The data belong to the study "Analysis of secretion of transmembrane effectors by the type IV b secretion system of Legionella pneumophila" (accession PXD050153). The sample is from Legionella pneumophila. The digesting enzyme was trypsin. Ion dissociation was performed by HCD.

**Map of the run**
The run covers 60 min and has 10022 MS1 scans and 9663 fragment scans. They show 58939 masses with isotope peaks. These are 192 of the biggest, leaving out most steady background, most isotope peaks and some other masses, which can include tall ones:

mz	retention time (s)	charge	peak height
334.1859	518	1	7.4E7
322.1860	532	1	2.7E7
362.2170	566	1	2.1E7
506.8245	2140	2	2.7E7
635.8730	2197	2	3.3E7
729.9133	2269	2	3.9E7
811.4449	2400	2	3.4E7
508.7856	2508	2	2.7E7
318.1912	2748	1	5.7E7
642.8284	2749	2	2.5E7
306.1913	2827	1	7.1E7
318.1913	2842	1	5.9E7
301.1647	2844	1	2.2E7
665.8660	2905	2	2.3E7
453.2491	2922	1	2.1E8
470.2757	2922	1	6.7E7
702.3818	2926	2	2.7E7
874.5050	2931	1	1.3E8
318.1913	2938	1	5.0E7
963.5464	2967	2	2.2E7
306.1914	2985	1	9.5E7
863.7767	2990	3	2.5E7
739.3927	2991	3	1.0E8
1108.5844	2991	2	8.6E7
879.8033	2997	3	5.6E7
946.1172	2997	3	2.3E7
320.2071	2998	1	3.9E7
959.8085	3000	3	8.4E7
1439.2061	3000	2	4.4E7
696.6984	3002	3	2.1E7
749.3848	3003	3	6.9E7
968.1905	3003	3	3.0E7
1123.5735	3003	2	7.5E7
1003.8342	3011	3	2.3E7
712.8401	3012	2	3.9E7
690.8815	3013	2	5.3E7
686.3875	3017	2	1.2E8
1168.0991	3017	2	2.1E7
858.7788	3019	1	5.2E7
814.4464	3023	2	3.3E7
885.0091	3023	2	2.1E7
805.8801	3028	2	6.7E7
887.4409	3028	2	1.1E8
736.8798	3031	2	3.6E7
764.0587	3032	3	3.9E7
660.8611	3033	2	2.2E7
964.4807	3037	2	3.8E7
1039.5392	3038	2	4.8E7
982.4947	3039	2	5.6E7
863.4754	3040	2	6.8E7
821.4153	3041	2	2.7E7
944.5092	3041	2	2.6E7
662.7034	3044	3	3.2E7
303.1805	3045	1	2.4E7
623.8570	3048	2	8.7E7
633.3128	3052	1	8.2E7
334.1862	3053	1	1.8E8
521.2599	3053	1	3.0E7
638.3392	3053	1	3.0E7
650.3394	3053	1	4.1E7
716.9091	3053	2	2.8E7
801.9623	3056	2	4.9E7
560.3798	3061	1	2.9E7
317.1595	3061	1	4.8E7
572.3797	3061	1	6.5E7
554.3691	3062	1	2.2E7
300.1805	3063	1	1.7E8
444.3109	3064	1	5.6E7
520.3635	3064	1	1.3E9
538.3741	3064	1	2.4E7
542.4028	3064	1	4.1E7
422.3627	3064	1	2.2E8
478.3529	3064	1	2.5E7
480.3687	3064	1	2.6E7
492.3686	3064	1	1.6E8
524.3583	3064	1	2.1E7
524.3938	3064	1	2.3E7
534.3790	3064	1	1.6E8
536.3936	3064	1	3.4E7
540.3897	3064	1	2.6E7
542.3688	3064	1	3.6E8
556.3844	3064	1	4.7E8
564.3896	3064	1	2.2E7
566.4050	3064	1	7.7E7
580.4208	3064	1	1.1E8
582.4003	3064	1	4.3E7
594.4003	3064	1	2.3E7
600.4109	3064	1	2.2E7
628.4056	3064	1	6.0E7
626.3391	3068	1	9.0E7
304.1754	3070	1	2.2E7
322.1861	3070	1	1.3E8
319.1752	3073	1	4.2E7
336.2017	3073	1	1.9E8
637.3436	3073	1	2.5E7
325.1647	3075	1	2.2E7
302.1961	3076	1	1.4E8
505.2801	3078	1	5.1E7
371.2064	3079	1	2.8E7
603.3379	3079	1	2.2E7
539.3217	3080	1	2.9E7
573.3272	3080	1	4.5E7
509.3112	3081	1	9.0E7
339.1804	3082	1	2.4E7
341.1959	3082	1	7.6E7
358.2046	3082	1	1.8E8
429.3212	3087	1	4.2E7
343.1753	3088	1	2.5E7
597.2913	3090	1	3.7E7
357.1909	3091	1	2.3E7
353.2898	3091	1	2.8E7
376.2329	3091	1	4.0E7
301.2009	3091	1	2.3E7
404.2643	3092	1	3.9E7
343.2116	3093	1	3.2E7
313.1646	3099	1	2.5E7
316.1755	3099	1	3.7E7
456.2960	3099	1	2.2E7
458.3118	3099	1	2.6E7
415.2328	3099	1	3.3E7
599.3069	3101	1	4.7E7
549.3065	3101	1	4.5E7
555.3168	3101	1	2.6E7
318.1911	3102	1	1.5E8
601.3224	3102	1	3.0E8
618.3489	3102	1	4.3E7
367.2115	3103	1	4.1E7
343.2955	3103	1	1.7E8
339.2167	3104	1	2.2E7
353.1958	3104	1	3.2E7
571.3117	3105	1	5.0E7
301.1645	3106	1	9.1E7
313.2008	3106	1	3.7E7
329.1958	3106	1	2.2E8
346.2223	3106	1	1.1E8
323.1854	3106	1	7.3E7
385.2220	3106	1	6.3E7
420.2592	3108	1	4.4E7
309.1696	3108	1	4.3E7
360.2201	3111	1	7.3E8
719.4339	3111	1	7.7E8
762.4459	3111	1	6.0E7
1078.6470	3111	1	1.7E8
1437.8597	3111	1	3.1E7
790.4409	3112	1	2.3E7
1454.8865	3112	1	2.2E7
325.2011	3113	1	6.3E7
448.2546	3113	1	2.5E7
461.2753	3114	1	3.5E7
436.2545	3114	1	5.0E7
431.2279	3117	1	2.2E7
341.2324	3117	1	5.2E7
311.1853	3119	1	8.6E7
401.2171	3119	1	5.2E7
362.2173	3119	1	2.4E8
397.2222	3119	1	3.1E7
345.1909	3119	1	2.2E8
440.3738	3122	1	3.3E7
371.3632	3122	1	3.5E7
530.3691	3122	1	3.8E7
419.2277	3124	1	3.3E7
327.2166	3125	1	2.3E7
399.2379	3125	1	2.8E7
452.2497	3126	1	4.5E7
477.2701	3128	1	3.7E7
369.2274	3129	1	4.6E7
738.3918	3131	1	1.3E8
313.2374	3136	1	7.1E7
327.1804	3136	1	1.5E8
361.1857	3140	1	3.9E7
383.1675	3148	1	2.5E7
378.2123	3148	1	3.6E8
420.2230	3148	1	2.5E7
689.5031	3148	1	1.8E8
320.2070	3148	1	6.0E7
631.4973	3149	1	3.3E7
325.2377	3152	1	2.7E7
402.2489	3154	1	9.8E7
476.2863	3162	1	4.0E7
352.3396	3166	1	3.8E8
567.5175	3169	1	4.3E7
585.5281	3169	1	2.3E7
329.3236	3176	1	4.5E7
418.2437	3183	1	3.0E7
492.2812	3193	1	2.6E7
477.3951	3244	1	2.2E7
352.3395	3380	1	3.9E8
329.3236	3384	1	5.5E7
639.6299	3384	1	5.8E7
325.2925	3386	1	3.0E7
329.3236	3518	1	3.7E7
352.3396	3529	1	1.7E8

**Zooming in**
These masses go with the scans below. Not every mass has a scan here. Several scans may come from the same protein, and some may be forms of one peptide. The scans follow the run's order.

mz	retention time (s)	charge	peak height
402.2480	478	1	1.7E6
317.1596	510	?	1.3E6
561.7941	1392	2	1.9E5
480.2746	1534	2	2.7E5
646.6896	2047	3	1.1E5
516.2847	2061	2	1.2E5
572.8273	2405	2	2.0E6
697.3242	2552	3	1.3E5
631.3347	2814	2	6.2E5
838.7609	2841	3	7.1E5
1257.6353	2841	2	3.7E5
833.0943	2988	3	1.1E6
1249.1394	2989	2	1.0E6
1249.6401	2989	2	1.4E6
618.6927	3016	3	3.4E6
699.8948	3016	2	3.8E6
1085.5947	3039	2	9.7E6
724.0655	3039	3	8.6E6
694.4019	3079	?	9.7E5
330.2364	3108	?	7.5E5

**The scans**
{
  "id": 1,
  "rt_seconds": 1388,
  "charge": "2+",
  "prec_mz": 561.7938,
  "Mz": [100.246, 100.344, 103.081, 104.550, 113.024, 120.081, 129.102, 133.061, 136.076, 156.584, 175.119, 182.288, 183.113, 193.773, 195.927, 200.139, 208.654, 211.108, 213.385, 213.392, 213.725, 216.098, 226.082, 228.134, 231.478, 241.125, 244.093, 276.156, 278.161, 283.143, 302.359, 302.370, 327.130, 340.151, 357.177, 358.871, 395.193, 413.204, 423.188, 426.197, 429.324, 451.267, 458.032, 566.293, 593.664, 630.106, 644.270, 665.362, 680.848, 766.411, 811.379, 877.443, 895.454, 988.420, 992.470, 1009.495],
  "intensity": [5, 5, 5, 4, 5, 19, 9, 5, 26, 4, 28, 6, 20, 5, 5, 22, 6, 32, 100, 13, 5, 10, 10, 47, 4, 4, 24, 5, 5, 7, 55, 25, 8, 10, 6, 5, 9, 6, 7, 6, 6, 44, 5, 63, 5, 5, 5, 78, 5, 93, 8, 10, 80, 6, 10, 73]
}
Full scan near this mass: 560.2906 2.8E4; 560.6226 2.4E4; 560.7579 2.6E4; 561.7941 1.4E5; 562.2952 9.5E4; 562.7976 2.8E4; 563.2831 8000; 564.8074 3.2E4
Top candidate: INETVDYIR
Match probability: 99%
Source protein: Bifunctional protein PutA (putA, Q5ZUU6)
Fragment ions:
| m/z | ion |
|---|---|
| 175.119 | y1 |
| 451.267 | y3 |
| 566.293 | y4 |
| 665.362 | y5 |
| 766.411 | y6 |
| 895.454 | y7 |
| 1009.495 | y8 |
| 228.134 | b2 |
| 357.177 | b3 |
| 877.443 | y7-H2O |
| 992.470 | y8-NH3 |
| 211.108 | b2-NH3 |
| 340.151 | b3-NH3 |
| 200.139 | a2 |
| 216.098 | internal NE-CO |
| 226.082 | internal NE-H2O |
| 244.093 | internal NE |
| 136.076 | Imm-Y |

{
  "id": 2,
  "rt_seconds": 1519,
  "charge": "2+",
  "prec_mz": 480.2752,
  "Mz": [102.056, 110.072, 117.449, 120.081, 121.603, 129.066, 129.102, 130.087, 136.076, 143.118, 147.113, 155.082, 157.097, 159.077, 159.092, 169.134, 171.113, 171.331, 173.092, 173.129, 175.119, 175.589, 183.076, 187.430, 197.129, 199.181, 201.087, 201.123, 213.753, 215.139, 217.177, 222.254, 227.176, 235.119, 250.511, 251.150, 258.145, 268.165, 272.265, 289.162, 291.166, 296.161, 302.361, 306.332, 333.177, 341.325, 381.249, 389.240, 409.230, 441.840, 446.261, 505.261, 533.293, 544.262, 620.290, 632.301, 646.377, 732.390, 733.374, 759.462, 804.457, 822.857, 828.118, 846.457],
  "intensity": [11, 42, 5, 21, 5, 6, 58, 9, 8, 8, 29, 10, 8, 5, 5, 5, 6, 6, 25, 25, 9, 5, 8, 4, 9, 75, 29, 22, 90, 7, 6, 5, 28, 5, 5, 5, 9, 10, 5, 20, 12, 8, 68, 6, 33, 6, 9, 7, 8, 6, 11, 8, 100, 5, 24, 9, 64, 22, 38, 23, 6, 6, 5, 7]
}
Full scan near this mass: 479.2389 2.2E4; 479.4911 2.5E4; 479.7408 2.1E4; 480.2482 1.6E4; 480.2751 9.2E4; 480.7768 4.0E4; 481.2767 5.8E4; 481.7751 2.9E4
Top candidate: EAIISIGEK
Match probability: 99%
Source protein: Bifunctional protein PutA (putA, Q5ZUU6)
Fragment ions:
| m/z | ion |
|---|---|
| 147.113 | y1 |
| 333.177 | y3 |
| 446.261 | y4 |
| 533.293 | y5 |
| 646.377 | y6 |
| 759.462 | y7 |
| 201.087 | b2 |
| 129.102 | y1-H2O |
| 130.087 | y1-NH3 |
| 258.145 | y2-H2O |
| 183.076 | b2-H2O |
| 296.161 | b3-H2O |
| 102.056 | a1 |
| 173.092 | a2 |

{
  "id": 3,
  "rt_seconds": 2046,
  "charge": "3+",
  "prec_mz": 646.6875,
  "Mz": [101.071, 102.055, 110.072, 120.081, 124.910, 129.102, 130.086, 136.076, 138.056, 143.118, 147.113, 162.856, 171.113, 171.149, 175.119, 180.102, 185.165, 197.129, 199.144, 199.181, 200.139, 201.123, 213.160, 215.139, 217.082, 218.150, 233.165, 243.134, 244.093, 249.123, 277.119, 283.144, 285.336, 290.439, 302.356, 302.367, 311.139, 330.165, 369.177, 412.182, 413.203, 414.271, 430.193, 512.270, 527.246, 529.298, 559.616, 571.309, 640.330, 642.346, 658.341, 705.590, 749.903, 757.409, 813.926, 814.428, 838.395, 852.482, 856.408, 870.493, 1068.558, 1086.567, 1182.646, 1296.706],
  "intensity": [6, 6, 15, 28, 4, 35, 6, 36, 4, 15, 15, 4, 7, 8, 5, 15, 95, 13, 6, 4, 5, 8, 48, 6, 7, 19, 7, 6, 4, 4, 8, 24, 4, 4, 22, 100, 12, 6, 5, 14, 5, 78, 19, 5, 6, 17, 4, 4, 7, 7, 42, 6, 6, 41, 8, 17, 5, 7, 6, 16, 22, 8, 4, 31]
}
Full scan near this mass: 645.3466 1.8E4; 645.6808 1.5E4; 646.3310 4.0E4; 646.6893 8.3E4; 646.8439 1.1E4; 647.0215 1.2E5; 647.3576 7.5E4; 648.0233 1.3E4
Top candidate: IVDDKAPISELVEDPVAK
Match probability: 99%
Source protein: Bifunctional protein PutA (putA, Q5ZUU6)
Fragment ions:
| m/z | ion |
|---|---|
| 147.113 | y1 |
| 218.150 | y2 |
| 414.271 | y4 |
| 529.298 | y5 |
| 658.341 | y6 |
| 757.409 | y7 |
| 870.493 | y8 |
| 1086.567 | y10 |
| 1296.706 | y12 |
| 213.160 | b2 |
| 571.309 | b5 |
| 642.346 | b6 |
| 852.482 | b8 |
| 1068.558 | b10 |
| 129.102 | y1-H2O |
| 130.086 | y1-NH3 |
| 200.139 | y2-H2O |
| 201.123 | y2-NH3 |
| 512.270 | y5-NH3 |
| 640.330 | y6-H2O |
| 185.165 | a2 |
| 143.118 | internal VA-CO |
| 171.113 | internal VA |
| 197.129 | internal PV |
| 215.139 | internal EL-CO |
| 217.082 | internal SE |
| 243.134 | internal EL |
| 330.165 | internal ISE |
| 430.193 | internal DDKA |
| 102.055 | Imm-E |

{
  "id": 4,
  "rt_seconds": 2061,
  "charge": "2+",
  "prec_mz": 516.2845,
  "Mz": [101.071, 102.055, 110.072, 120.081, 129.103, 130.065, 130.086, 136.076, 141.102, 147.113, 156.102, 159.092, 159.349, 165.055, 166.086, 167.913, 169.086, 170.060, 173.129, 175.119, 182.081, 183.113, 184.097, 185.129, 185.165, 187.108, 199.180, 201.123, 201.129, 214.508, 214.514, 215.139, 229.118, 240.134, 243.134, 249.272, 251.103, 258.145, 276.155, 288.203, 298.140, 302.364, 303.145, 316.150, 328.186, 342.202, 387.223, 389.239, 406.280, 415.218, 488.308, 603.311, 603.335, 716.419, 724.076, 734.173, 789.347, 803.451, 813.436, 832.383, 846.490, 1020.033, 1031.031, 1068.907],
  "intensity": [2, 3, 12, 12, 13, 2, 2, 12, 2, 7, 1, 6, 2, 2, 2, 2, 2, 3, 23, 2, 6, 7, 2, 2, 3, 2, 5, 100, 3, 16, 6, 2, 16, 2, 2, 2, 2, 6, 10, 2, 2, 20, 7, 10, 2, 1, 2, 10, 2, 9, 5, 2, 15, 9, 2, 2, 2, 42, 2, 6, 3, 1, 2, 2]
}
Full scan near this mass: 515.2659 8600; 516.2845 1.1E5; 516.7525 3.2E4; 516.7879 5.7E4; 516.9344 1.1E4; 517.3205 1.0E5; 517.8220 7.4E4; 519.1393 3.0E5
Top candidate: DLSLDVIEK
Match probability: 99%
Source protein: Bifunctional protein PutA (putA, Q5ZUU6)
Fragment ions:
| m/z | ion |
|---|---|
| 147.113 | y1 |
| 276.155 | y2 |
| 389.239 | y3 |
| 488.308 | y4 |
| 603.335 | y5 |
| 716.419 | y6 |
| 803.451 | y7 |
| 229.118 | b2 |
| 316.150 | b3 |
| 129.103 | y1-H2O |
| 130.086 | y1-NH3 |
| 258.145 | y2-H2O |
| 298.140 | b3-H2O |
| 201.123 | a2 |
| 215.139 | internal IE-CO |
| 243.134 | internal IE |
| 328.186 | internal LDV |
| 342.202 | internal VIE |
| 415.218 | internal SLDV |
| 102.055 | Imm-E |

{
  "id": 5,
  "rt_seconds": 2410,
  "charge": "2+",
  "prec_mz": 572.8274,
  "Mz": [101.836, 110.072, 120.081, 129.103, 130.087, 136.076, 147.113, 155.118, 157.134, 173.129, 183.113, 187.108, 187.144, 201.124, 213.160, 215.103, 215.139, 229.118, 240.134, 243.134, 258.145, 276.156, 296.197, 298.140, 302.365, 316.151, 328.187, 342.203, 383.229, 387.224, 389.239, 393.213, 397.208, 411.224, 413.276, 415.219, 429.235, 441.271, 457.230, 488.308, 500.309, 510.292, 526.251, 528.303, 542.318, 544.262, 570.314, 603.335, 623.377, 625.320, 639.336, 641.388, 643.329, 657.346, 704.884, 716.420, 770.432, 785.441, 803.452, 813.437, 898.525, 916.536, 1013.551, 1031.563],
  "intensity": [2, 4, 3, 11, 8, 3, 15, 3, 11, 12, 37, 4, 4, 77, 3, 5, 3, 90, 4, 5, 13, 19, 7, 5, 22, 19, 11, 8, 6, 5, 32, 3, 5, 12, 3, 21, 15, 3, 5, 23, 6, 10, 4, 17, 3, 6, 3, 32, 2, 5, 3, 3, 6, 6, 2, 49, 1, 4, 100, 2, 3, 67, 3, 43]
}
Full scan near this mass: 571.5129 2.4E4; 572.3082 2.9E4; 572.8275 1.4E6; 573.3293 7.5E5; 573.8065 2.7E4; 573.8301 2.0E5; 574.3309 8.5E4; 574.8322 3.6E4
Relative to scan 4, this peptide measures about 113.09 Da heavier. Shared peaks include scan 4's y1, y2, y3, y4, y5, y6 and y7. Moved by the same mass: that scan's b2 to 342.203 (b3 here), b3 to 429.235 (b4 here).
Top candidate: LDLSLDVIEK
Match probability: 99%
Source protein: Bifunctional protein PutA (putA, Q5ZUU6)
Fragment ions:
| m/z | ion |
|---|---|
| 147.113 | y1 |
| 276.156 | y2 |
| 389.239 | y3 |
| 488.308 | y4 |
| 603.335 | y5 |
| 716.420 | y6 |
| 803.452 | y7 |
| 916.536 | y8 |
| 1031.563 | y9 |
| 229.118 | b2 |
| 342.203 | b3 |
| 429.235 | b4 |
| 542.318 | b5 |
| 657.346 | b6 |
| 129.103 | y1-H2O |
| 130.087 | y1-NH3 |
| 258.145 | y2-H2O |
| 785.441 | y7-H2O |
| 898.525 | y8-H2O |
| 1013.551 | y9-H2O |
| 411.224 | b4-H2O |
| 639.336 | b6-H2O |
| 201.124 | a2 |
| 187.108 | internal DV-CO |
| 213.160 | internal VI |
| 215.103 | internal DV |
| 215.139 | internal IE-CO |
| 243.134 | internal IE |
| 298.140 | internal DLS-H2O |
| 316.151 | internal DLS |
| 328.187 | internal LDV |
| 415.219 | internal SLDV |
| 441.271 | internal LDVI |
| 457.230 | internal DVIE |

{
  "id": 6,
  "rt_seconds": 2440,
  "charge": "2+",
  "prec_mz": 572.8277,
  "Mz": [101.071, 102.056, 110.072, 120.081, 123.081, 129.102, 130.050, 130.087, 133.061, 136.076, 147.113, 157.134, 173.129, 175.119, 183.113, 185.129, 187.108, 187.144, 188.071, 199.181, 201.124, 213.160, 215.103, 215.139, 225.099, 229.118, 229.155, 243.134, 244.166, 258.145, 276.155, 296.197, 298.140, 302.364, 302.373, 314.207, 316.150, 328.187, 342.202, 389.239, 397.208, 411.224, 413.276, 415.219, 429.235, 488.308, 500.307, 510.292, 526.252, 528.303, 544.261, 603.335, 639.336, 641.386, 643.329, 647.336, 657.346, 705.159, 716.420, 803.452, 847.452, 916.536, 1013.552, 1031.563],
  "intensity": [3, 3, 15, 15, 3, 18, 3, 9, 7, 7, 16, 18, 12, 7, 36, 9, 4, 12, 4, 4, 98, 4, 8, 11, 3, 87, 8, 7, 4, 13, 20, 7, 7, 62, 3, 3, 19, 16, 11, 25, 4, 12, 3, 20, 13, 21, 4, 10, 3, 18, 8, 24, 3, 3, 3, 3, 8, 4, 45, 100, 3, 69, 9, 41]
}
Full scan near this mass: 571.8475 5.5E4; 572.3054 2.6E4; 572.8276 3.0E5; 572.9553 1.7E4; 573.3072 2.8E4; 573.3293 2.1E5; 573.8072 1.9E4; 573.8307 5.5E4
Same precursor as scan 5. The peaks in common include that scan's y2, y3, y4, y5, y6, y7, y8 and y9.
Top candidate: LDLSLDVIEK
Match probability: 99%
Source protein: Bifunctional protein PutA (putA, Q5ZUU6)
Fragment ions:
| m/z | ion |
|---|---|
| 147.113 | y1 |
| 276.155 | y2 |
| 389.239 | y3 |
| 488.308 | y4 |
| 603.335 | y5 |
| 716.420 | y6 |
| 803.452 | y7 |
| 916.536 | y8 |
| 1031.563 | y9 |
| 229.118 | b2 |
| 342.202 | b3 |
| 429.235 | b4 |
| 657.346 | b6 |
| 129.102 | y1-H2O |
| 130.087 | y1-NH3 |
| 258.145 | y2-H2O |
| 1013.552 | y9-H2O |
| 411.224 | b4-H2O |
| 639.336 | b6-H2O |
| 201.124 | a2 |
| 314.207 | a3 |
| 187.108 | internal DV-CO |
| 213.160 | internal VI |
| 215.103 | internal DV |
| 215.139 | internal IE-CO |
| 243.134 | internal IE |
| 298.140 | internal DLS-H2O |
| 316.150 | internal DLS |
| 328.187 | internal LDV |
| 415.219 | internal SLDV |
| 102.056 | Imm-E |

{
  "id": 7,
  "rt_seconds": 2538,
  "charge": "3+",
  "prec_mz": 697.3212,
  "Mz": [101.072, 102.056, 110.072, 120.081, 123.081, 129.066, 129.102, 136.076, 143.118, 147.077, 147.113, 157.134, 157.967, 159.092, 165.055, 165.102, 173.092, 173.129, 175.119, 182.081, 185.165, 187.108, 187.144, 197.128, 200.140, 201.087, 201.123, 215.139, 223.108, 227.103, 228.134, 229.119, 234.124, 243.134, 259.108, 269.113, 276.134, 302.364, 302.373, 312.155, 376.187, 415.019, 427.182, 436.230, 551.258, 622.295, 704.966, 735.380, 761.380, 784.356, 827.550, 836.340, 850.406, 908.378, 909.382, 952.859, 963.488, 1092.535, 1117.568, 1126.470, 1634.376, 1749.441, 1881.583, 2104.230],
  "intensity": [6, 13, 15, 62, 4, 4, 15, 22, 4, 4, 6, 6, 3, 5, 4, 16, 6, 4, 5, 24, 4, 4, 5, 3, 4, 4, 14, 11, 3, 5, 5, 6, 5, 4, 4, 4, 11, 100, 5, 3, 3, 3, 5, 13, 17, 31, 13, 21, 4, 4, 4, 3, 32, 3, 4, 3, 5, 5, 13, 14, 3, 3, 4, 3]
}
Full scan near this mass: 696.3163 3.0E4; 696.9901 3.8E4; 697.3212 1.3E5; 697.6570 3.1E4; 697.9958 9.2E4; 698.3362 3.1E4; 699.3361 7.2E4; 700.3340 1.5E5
Top candidate: YPFDSSQTAEIDIADFNR via the M+1 peak
Match probability: 90%
Source protein: IcmF protein (icmF, O54529)
Fragment ions:
| m/z | ion |
|---|---|
| 175.119 | y1 |
| 436.230 | y3 |
| 551.258 | y4 |
| 276.134 | y4++ |
| 622.295 | y5 |
| 735.380 | y6 |
| 850.406 | y7 |
| 963.488 | y8 |
| 1092.535 | y9 |
| 1126.470 | b10 |
| 908.378 | b8-H2O |
| 101.072 | Imm-Q |
| 102.056 | Imm-E |
| 120.081 | Imm-F |
| 136.076 | Imm-Y |
| 909.382 | b8-H2O isotope |

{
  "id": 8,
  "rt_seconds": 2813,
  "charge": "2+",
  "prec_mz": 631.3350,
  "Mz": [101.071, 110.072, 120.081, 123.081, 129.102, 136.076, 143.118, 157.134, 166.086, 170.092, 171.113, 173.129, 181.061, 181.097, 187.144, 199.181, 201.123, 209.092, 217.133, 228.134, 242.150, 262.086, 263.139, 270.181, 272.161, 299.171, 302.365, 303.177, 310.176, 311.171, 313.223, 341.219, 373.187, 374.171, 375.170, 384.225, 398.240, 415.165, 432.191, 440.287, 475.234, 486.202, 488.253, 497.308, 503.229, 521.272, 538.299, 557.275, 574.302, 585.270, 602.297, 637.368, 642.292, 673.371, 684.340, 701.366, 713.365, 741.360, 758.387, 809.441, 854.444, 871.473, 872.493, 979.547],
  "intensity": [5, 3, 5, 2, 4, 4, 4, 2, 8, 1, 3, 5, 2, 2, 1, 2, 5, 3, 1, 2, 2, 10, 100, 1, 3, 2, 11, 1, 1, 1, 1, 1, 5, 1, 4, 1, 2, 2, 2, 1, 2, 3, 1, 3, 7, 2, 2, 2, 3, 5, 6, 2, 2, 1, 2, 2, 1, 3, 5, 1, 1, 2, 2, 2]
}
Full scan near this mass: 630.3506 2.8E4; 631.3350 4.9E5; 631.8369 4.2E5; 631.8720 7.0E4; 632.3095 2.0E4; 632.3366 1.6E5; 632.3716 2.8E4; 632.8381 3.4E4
Top candidate: NM(ox)IGAVVGLQPF
Match probability: 99%
Source protein: Bifunctional protein PutA (putA, Q5ZUU6)
Fragment ions:
| m/z | ion |
|---|---|
| 166.086 | y1 |
| 263.139 | y2 |
| 262.086 | b2 |
| 375.170 | b3 |
| 432.191 | b4 |
| 503.229 | b5 |
| 602.297 | b6 |
| 701.366 | b7 |
| 758.387 | b8 |
| 871.473 | b9 |
| 373.187 | y3-H2O |
| 374.171 | y3-NH3 |
| 311.171 | b3-CH4SO |
| 415.165 | b4-NH3 |
| 486.202 | b5-NH3 |
| 538.299 | b6-CH4SO |
| 585.270 | b6-NH3 |
| 637.368 | b7-CH4SO |
| 684.340 | b7-NH3 |
| 741.360 | b8-NH3 |
| 854.444 | b9-NH3 |
| 475.234 | a5 |
| 574.302 | a6 |
| 673.371 | a7 |
| 143.118 | internal IG-CO |
| 171.113 | internal IG |
| 228.134 | internal GAV |
| 242.150 | internal LQ |
| 270.181 | internal AVV |
| 299.171 | internal GLQ |
| 341.219 | internal IGAV |
| 398.240 | internal VGLQ |
| 101.071 | Imm-Q |
| 120.081 | Imm-F |

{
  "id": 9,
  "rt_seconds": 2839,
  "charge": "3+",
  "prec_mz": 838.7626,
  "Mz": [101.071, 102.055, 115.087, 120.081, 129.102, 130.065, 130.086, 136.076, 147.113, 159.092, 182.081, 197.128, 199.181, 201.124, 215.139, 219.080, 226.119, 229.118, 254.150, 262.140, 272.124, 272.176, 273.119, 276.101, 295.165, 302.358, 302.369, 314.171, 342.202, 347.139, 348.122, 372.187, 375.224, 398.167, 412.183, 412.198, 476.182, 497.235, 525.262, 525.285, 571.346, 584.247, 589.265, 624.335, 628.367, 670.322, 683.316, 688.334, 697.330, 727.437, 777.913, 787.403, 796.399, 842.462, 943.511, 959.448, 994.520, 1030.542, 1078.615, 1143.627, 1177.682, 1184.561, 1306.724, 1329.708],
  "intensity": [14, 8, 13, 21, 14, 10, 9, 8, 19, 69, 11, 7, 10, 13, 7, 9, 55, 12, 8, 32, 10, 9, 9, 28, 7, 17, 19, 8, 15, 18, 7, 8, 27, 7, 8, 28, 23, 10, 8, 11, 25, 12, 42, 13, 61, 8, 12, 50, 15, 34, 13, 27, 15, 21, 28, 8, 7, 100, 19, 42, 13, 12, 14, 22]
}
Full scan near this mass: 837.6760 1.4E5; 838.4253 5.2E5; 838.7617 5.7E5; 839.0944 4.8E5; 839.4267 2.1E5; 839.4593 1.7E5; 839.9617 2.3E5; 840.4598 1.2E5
Top candidate: GAM(ox)AELVVGDPQWLSTDVGPVIDK via the M+1 peak
Match probability: 99%
Source protein: Bifunctional protein PutA (putA, Q5ZUU6)
Fragment ions:
| m/z | ion |
|---|---|
| 147.113 | y1 |
| 262.140 | y2 |
| 375.224 | y3 |
| 571.346 | y5 |
| 628.367 | y6 |
| 727.437 | y7 |
| 842.462 | y8 |
| 943.511 | y9 |
| 1030.542 | y10 |
| 1143.627 | y11 |
| 1329.708 | y12 |
| 777.913 | y14++ |
| 276.101 | b3 |
| 347.139 | b4 |
| 476.182 | b5 |
| 589.265 | b6 |
| 688.334 | b7 |
| 787.403 | b8 |
| 959.448 | b10 |
| 1184.561 | b12 |
| 129.102 | y1-H2O |
| 130.086 | y1-NH3 |
| 412.183 | b5-CH4SO |
| 624.335 | b7-CH4SO |
| 670.322 | b7-H2O |
| 101.071 | a2 |
| 197.128 | internal PV |
| 201.124 | internal LS |
| 219.080 | internal AM(ox) |
| 226.119 | internal PQ |
| 229.118 | internal ID |
| 254.150 | internal VGP |
| 272.124 | internal VGD |
| 314.171 | internal AEL |
| 342.202 | internal ELV |
| 348.122 | internal M(ox)AE |
| 398.167 | internal GDPQ |
| 412.198 | internal PQW |
| 525.285 | internal PQWL |
| 102.055 | Imm-E |
| 159.092 | Imm-W |

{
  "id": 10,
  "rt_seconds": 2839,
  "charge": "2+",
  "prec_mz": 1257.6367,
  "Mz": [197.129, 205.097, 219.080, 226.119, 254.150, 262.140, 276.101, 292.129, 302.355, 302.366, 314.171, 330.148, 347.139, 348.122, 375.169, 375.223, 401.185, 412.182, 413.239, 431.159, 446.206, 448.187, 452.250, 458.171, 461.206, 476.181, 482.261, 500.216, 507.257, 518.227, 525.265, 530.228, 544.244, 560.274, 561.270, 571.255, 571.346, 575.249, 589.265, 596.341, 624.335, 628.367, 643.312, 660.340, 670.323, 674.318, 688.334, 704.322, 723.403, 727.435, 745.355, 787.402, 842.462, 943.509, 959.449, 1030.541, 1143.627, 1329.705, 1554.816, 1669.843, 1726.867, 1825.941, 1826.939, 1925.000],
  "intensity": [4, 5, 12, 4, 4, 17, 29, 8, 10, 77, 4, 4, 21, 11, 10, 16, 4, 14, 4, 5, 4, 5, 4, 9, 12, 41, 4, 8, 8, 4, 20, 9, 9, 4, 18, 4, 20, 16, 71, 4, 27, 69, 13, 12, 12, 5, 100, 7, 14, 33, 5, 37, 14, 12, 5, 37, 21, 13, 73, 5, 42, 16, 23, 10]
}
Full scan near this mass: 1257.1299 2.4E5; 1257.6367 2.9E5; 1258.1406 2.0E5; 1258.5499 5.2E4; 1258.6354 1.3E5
Top candidate: GAM(ox)AELVVGDPQWLSTDVGPVIDK via the M+1 peak
Match probability: 99%
Source protein: Bifunctional protein PutA (putA, Q5ZUU6)
Fragment ions:
| m/z | ion |
|---|---|
| 262.140 | y2 |
| 375.223 | y3 |
| 571.346 | y5 |
| 628.367 | y6 |
| 727.435 | y7 |
| 842.462 | y8 |
| 943.509 | y9 |
| 1030.541 | y10 |
| 1143.627 | y11 |
| 1329.705 | y12 |
| 1554.816 | y14 |
| 1669.843 | y15 |
| 1726.867 | y16 |
| 1825.941 | y17 |
| 1925.000 | y18 |
| 276.101 | b3 |
| 347.139 | b4 |
| 476.181 | b5 |
| 589.265 | b6 |
| 688.334 | b7 |
| 787.402 | b8 |
| 959.449 | b10 |
| 412.182 | b5-CH4SO |
| 458.171 | b5-H2O |
| 525.265 | b6-CH4SO |
| 571.255 | b6-H2O |
| 624.335 | b7-CH4SO |
| 670.323 | b7-H2O |
| 723.403 | b8-CH4SO |
| 448.187 | a5 |
| 561.270 | a6 |
| 660.340 | a7 |
| 197.129 | internal PV |
| 219.080 | internal AM(ox) |
| 226.119 | internal PQ |
| 254.150 | internal VGP |
| 314.171 | internal AEL |
| 348.122 | internal M(ox)AE |
| 413.239 | internal AELV |
| 461.206 | internal M(ox)AEL |
| 1826.939 | y17 isotope |

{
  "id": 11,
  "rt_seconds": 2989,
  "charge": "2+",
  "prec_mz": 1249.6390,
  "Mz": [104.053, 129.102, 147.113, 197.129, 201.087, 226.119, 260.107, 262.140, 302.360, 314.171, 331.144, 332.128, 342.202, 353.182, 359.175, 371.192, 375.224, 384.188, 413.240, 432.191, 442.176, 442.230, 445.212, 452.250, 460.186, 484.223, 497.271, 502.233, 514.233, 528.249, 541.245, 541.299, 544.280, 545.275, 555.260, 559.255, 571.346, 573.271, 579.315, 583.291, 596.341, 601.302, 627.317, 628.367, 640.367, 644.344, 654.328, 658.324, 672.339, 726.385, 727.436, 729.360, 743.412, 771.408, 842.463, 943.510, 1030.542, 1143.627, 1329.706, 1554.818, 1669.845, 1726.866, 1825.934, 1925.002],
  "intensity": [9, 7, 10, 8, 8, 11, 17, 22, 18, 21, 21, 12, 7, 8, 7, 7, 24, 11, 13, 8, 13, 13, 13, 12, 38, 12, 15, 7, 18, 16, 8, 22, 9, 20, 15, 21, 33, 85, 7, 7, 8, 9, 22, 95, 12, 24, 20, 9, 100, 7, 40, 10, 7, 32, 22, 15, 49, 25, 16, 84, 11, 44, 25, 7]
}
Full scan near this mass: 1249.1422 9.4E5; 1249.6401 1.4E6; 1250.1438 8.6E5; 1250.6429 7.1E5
Top candidate: GAMAELVVGDPQWLSTDVGPVIDK via the M+1 peak
Match probability: 99%
Source protein: Bifunctional protein PutA (putA, Q5ZUU6)
Fragment ions:
| m/z | ion |
|---|---|
| 147.113 | y1 |
| 262.140 | y2 |
| 375.224 | y3 |
| 571.346 | y5 |
| 628.367 | y6 |
| 727.436 | y7 |
| 842.463 | y8 |
| 943.510 | y9 |
| 1030.542 | y10 |
| 1143.627 | y11 |
| 1329.706 | y12 |
| 1554.818 | y14 |
| 1669.845 | y15 |
| 1726.866 | y16 |
| 1825.934 | y17 |
| 1925.002 | y18 |
| 260.107 | b3 |
| 331.144 | b4 |
| 460.186 | b5 |
| 573.271 | b6 |
| 672.339 | b7 |
| 771.408 | b8 |
| 129.102 | y1-H2O |
| 442.176 | b5-H2O |
| 555.260 | b6-H2O |
| 654.328 | b7-H2O |
| 432.191 | a5 |
| 545.275 | a6 |
| 644.344 | a7 |
| 743.412 | a8 |
| 197.129 | internal PV |
| 201.087 | internal AE |
| 226.119 | internal PQ |
| 314.171 | internal AEL |
| 332.128 | internal MAE |
| 342.202 | internal ELV |
| 371.192 | internal VVGD |
| 413.240 | internal AELV |
| 445.212 | internal MAEL |
| 104.053 | Imm-M |

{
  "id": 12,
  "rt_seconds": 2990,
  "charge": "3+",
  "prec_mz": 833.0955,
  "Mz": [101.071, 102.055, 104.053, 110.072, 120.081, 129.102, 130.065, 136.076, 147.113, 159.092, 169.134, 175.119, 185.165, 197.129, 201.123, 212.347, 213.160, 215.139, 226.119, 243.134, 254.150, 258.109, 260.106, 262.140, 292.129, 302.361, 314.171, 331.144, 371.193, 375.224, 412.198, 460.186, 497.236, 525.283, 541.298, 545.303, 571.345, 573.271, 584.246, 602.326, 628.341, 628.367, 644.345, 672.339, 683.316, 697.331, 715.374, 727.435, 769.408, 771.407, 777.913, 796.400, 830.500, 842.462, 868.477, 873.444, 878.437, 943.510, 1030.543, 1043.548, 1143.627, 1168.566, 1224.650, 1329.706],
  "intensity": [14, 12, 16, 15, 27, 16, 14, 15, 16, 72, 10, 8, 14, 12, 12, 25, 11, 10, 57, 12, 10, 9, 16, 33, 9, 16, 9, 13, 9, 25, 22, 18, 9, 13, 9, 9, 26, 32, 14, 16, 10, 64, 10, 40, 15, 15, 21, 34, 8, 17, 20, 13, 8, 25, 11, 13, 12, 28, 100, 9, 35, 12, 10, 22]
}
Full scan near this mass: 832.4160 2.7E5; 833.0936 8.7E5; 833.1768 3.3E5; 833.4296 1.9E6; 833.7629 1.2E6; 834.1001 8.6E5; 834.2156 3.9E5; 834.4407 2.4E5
Top candidate: GAMAELVVGDPQWLSTDVGPVIDK
Match probability: 99%
Source protein: Bifunctional protein PutA (putA, Q5ZUU6)
Fragment ions:
| m/z | ion |
|---|---|
| 147.113 | y1 |
| 262.140 | y2 |
| 375.224 | y3 |
| 571.345 | y5 |
| 628.367 | y6 |
| 727.435 | y7 |
| 842.462 | y8 |
| 943.510 | y9 |
| 1030.543 | y10 |
| 1143.627 | y11 |
| 1329.706 | y12 |
| 777.913 | y14++ |
| 260.106 | b3 |
| 331.144 | b4 |
| 460.186 | b5 |
| 573.271 | b6 |
| 672.339 | b7 |
| 771.407 | b8 |
| 1168.566 | b12 |
| 129.102 | y1-H2O |
| 101.071 | a2 |
| 644.345 | a7 |
| 169.134 | internal PV-CO |
| 185.165 | internal LV-CO |
| 197.129 | internal PV |
| 201.123 | internal LS |
| 213.160 | internal LV |
| 215.139 | internal EL-CO |
| 226.119 | internal PQ |
| 243.134 | internal EL |
| 254.150 | internal VGP |
| 314.171 | internal AEL |
| 371.193 | internal VVGD |
| 412.198 | internal PQW |
| 525.283 | internal PQWL |
| 102.055 | Imm-E |
| 104.053 | Imm-M |
| 159.092 | Imm-W |

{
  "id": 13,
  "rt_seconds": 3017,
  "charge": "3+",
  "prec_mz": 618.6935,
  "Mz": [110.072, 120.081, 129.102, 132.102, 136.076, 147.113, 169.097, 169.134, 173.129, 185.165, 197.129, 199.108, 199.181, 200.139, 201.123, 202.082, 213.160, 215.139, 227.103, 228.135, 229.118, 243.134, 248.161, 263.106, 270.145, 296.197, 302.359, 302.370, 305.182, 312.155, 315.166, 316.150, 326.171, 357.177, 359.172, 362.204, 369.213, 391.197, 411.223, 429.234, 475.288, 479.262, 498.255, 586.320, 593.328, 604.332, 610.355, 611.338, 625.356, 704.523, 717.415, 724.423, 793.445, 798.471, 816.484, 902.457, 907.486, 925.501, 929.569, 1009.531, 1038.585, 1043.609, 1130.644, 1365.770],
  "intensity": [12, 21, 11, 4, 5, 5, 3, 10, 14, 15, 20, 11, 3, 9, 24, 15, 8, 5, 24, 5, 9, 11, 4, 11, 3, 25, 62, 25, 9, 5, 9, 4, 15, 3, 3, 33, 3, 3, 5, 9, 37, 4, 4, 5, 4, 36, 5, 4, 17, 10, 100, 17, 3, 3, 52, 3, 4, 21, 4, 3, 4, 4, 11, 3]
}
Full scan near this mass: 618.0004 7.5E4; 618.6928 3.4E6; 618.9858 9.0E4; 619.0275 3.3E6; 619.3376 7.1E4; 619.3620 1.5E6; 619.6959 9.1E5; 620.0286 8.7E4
Top candidate: ISLDPVVSNLVLEIGGTK
Match probability: 99%
Source protein: IcmF protein (icmF, O54529)
Fragment ions:
| m/z | ion |
|---|---|
| 147.113 | y1 |
| 248.161 | y2 |
| 305.182 | y3 |
| 362.204 | y4 |
| 475.288 | y5 |
| 604.332 | y6 |
| 717.415 | y7 |
| 816.484 | y8 |
| 929.569 | y9 |
| 1043.609 | y10 |
| 1130.644 | y11 |
| 201.123 | b2 |
| 429.234 | b4 |
| 625.356 | b6 |
| 724.423 | b7 |
| 925.501 | b9 |
| 1038.585 | b10 |
| 129.102 | y1-H2O |
| 586.320 | y6-H2O |
| 798.471 | y8-H2O |
| 296.197 | b3-H2O |
| 411.223 | b4-H2O |
| 793.445 | b8-H2O |
| 907.486 | b9-H2O |
| 173.129 | a2 |
| 169.134 | internal PV-CO |
| 185.165 | internal LV-CO |
| 197.129 | internal PV |
| 200.139 | internal NL-CO |
| 202.082 | internal SN |
| 213.160 | internal LV |
| 215.139 | internal LE-CO |
| 228.135 | internal NL |
| 229.118 | internal LD |
| 243.134 | internal LE |
| 312.155 | internal DPV |
| 315.166 | internal SNL |
| 316.150 | internal SLD |
| 326.171 | internal LDP |
| 357.177 | internal EIGG |
| 610.355 | internal PVVSNL |

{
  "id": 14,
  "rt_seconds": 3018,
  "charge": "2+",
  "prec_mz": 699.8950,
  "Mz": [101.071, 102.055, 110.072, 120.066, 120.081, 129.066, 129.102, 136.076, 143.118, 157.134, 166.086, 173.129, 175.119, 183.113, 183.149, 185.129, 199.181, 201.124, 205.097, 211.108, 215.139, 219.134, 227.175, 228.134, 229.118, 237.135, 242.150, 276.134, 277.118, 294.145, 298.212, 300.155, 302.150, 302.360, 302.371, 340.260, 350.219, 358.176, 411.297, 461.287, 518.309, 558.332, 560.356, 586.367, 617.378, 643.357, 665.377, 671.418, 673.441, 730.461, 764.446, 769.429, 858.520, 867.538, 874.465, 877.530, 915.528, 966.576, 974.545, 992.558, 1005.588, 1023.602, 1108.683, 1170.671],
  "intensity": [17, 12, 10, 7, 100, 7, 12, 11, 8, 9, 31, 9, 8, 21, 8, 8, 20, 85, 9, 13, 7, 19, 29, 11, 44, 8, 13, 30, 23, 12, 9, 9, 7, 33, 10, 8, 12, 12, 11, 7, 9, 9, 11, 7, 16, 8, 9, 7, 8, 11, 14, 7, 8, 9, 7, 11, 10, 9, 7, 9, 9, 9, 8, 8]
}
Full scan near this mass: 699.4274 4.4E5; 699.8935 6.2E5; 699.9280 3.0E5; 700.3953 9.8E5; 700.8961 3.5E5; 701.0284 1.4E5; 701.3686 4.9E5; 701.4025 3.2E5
Top candidate: EVFGPILHVIQF
Match probability: 99%
Source protein: Bifunctional protein PutA (putA, Q5ZUU6)
Fragment ions:
| m/z | ion |
|---|---|
| 166.086 | y1 |
| 294.145 | y2 |
| 966.576 | y8 |
| 1023.602 | y9 |
| 1170.671 | y10 |
| 229.118 | b2 |
| 992.558 | b9 |
| 276.134 | y2-H2O |
| 277.118 | y2-NH3 |
| 211.108 | b2-H2O |
| 358.176 | b3-H2O |
| 974.545 | b9-H2O |
| 102.055 | a1 |
| 201.124 | a2 |
| 199.181 | internal IL-CO |
| 205.097 | internal FG |
| 227.175 | internal IL |
| 237.135 | internal HV |
| 242.150 | internal IQ |
| 302.150 | internal FGP |
| 350.219 | internal LHV |
| 461.287 | internal PILH |
| 560.356 | internal PILHV |
| 673.441 | internal PILHVI |
| 101.071 | Imm-Q |
| 110.072 | Imm-H |
| 120.081 | Imm-F |

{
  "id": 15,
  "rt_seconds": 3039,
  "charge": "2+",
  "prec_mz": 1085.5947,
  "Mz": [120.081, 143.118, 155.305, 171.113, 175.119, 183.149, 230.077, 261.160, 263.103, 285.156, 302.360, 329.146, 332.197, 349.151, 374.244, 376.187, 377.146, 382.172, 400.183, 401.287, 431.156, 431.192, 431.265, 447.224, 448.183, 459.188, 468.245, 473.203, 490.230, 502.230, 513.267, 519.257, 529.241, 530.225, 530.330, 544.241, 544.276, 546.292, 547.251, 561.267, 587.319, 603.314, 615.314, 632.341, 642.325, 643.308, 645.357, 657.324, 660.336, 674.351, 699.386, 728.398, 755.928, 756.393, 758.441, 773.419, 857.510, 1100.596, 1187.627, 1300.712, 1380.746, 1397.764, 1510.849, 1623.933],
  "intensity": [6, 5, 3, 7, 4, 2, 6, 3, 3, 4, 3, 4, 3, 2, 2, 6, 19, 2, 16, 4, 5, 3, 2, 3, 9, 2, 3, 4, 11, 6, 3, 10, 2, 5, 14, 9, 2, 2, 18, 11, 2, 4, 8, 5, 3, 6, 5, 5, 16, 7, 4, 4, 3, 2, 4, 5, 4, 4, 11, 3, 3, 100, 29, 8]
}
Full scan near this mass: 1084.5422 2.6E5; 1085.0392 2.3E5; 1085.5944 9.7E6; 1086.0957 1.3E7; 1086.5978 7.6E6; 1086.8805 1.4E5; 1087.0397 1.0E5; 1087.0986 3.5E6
Top candidate: AVNDFILPISNEVIDELIR
Match probability: 99%
Source protein: IcmF protein (icmF, O54529)
Fragment ions:
| m/z | ion |
|---|---|
| 175.119 | y1 |
| 401.287 | y3 |
| 530.330 | y4 |
| 645.357 | y5 |
| 758.441 | y6 |
| 857.510 | y7 |
| 1100.596 | y9 |
| 1187.627 | y10 |
| 1300.712 | y11 |
| 1397.764 | y12 |
| 699.386 | y12++ |
| 1510.849 | y13 |
| 755.928 | y13++ |
| 1623.933 | y14 |
| 171.113 | b2 |
| 285.156 | b3 |
| 400.183 | b4 |
| 547.251 | b5 |
| 660.336 | b6 |
| 773.419 | b7 |
| 1380.746 | y12-NH3 |
| 382.172 | b4-H2O |
| 529.241 | b5-H2O |
| 530.225 | b5-NH3 |
| 642.325 | b6-H2O |
| 643.308 | b6-NH3 |
| 756.393 | b7-NH3 |
| 143.118 | a2 |
| 519.257 | a5 |
| 632.341 | a6 |
| 230.077 | internal ND |
| 261.160 | internal FI |
| 263.103 | internal DF |
| 329.146 | internal VND |
| 374.244 | internal FIL |
| 376.187 | internal DFI |
| 377.146 | internal NDF |
| 490.230 | internal NDFI |
| 120.081 | Imm-F |

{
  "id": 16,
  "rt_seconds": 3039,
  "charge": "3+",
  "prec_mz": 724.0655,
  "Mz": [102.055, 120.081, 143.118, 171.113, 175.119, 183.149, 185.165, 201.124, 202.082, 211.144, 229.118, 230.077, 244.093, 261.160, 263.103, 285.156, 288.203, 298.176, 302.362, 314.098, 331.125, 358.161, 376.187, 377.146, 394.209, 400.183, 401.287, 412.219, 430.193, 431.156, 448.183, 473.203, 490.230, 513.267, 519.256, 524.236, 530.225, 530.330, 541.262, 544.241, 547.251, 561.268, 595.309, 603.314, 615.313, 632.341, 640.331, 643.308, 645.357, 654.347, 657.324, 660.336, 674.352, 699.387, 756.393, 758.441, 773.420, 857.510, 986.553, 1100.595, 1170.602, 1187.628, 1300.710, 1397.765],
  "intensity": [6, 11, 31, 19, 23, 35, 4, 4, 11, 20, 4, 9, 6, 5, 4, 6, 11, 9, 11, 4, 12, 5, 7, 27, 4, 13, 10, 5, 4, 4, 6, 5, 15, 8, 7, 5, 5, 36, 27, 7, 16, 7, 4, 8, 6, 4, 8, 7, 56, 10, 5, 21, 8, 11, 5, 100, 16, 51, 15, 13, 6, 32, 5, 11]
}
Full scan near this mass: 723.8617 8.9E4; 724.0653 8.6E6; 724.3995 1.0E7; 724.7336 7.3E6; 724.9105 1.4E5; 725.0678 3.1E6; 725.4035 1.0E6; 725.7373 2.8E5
The same neutral mass as scan 15, in a different charge state and at about the same time. Recurring here: that scan's y5, y6, y7, y9, y10, y11, y12 and y12++.
Top candidate: AVNDFILPISNEVIDELIR
Match probability: 99%
Source protein: IcmF protein (icmF, O54529)
Fragment ions:
| m/z | ion |
|---|---|
| 175.119 | y1 |
| 288.203 | y2 |
| 401.287 | y3 |
| 530.330 | y4 |
| 645.357 | y5 |
| 758.441 | y6 |
| 857.510 | y7 |
| 986.553 | y8 |
| 1100.595 | y9 |
| 1187.628 | y10 |
| 1300.710 | y11 |
| 1397.765 | y12 |
| 699.387 | y12++ |
| 171.113 | b2 |
| 285.156 | b3 |
| 400.183 | b4 |
| 547.251 | b5 |
| 660.336 | b6 |
| 773.420 | b7 |
| 1170.602 | y10-NH3 |
| 530.225 | b5-NH3 |
| 643.308 | b6-NH3 |
| 756.393 | b7-NH3 |
| 143.118 | a2 |
| 519.256 | a5 |
| 632.341 | a6 |
| 183.149 | internal LP-CO |
| 201.124 | internal IS |
| 202.082 | internal SN |
| 211.144 | internal LP |
| 229.118 | internal EV |
| 230.077 | internal ND |
| 244.093 | internal NE |
| 261.160 | internal FI |
| 263.103 | internal DF |
| 298.176 | internal PIS |
| 331.125 | internal SNE |
| 358.161 | internal IDE |
| 376.187 | internal DFI |
| 377.146 | internal NDF |
| 412.219 | internal PISN |
| 430.193 | internal SNEV |
| 490.230 | internal NDFI |
| 541.262 | internal PISNE |
| 640.331 | internal PISNEV |
| 102.055 | Imm-E |
| 120.081 | Imm-F |

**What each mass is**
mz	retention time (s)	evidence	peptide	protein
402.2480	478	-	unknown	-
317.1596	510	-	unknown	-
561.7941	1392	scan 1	INETVDYIR	putA
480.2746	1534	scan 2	EAIISIGEK	putA
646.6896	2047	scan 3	IVDDKAPISELVEDPVAK	putA
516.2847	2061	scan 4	DLSLDVIEK	putA
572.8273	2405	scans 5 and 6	LDLSLDVIEK	putA
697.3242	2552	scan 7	YPFDSSQTAEIDIADFNR via the M+1 peak	icmF
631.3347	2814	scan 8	NM(ox)IGAVVGLQPF	putA
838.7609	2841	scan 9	GAM(ox)AELVVGDPQWLSTDVGPVIDK via the M+1 peak	putA
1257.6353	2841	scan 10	GAM(ox)AELVVGDPQWLSTDVGPVIDK via the M+1 peak	putA
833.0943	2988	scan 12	GAMAELVVGDPQWLSTDVGPVIDK	putA
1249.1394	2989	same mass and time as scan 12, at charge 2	GAMAELVVGDPQWLSTDVGPVIDK	putA
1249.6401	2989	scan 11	GAMAELVVGDPQWLSTDVGPVIDK via the M+1 peak	putA
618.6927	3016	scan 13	ISLDPVVSNLVLEIGGTK	icmF
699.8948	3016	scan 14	EVFGPILHVIQF	putA
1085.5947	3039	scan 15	AVNDFILPISNEVIDELIR	icmF
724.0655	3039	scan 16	AVNDFILPISNEVIDELIR	icmF
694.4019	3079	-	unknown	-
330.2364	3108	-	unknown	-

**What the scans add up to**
- Scans 1, 2, 3, 4, 5, 6, 8, 9, 10, 11, 12 and 14: 8 peptides of Bifunctional protein PutA (putA, Q5ZUU6). These scans cover residues 230-238, 302-311, 489-506, 863-886, 937-948, 975-983 and 996-1007 of its 1054 residues.
- Scans 7, 13, 15 and 16: 3 peptides of IcmF protein (icmF, O54529). These scans cover residues 765-782, 813-831 and 856-873 of its 973 residues.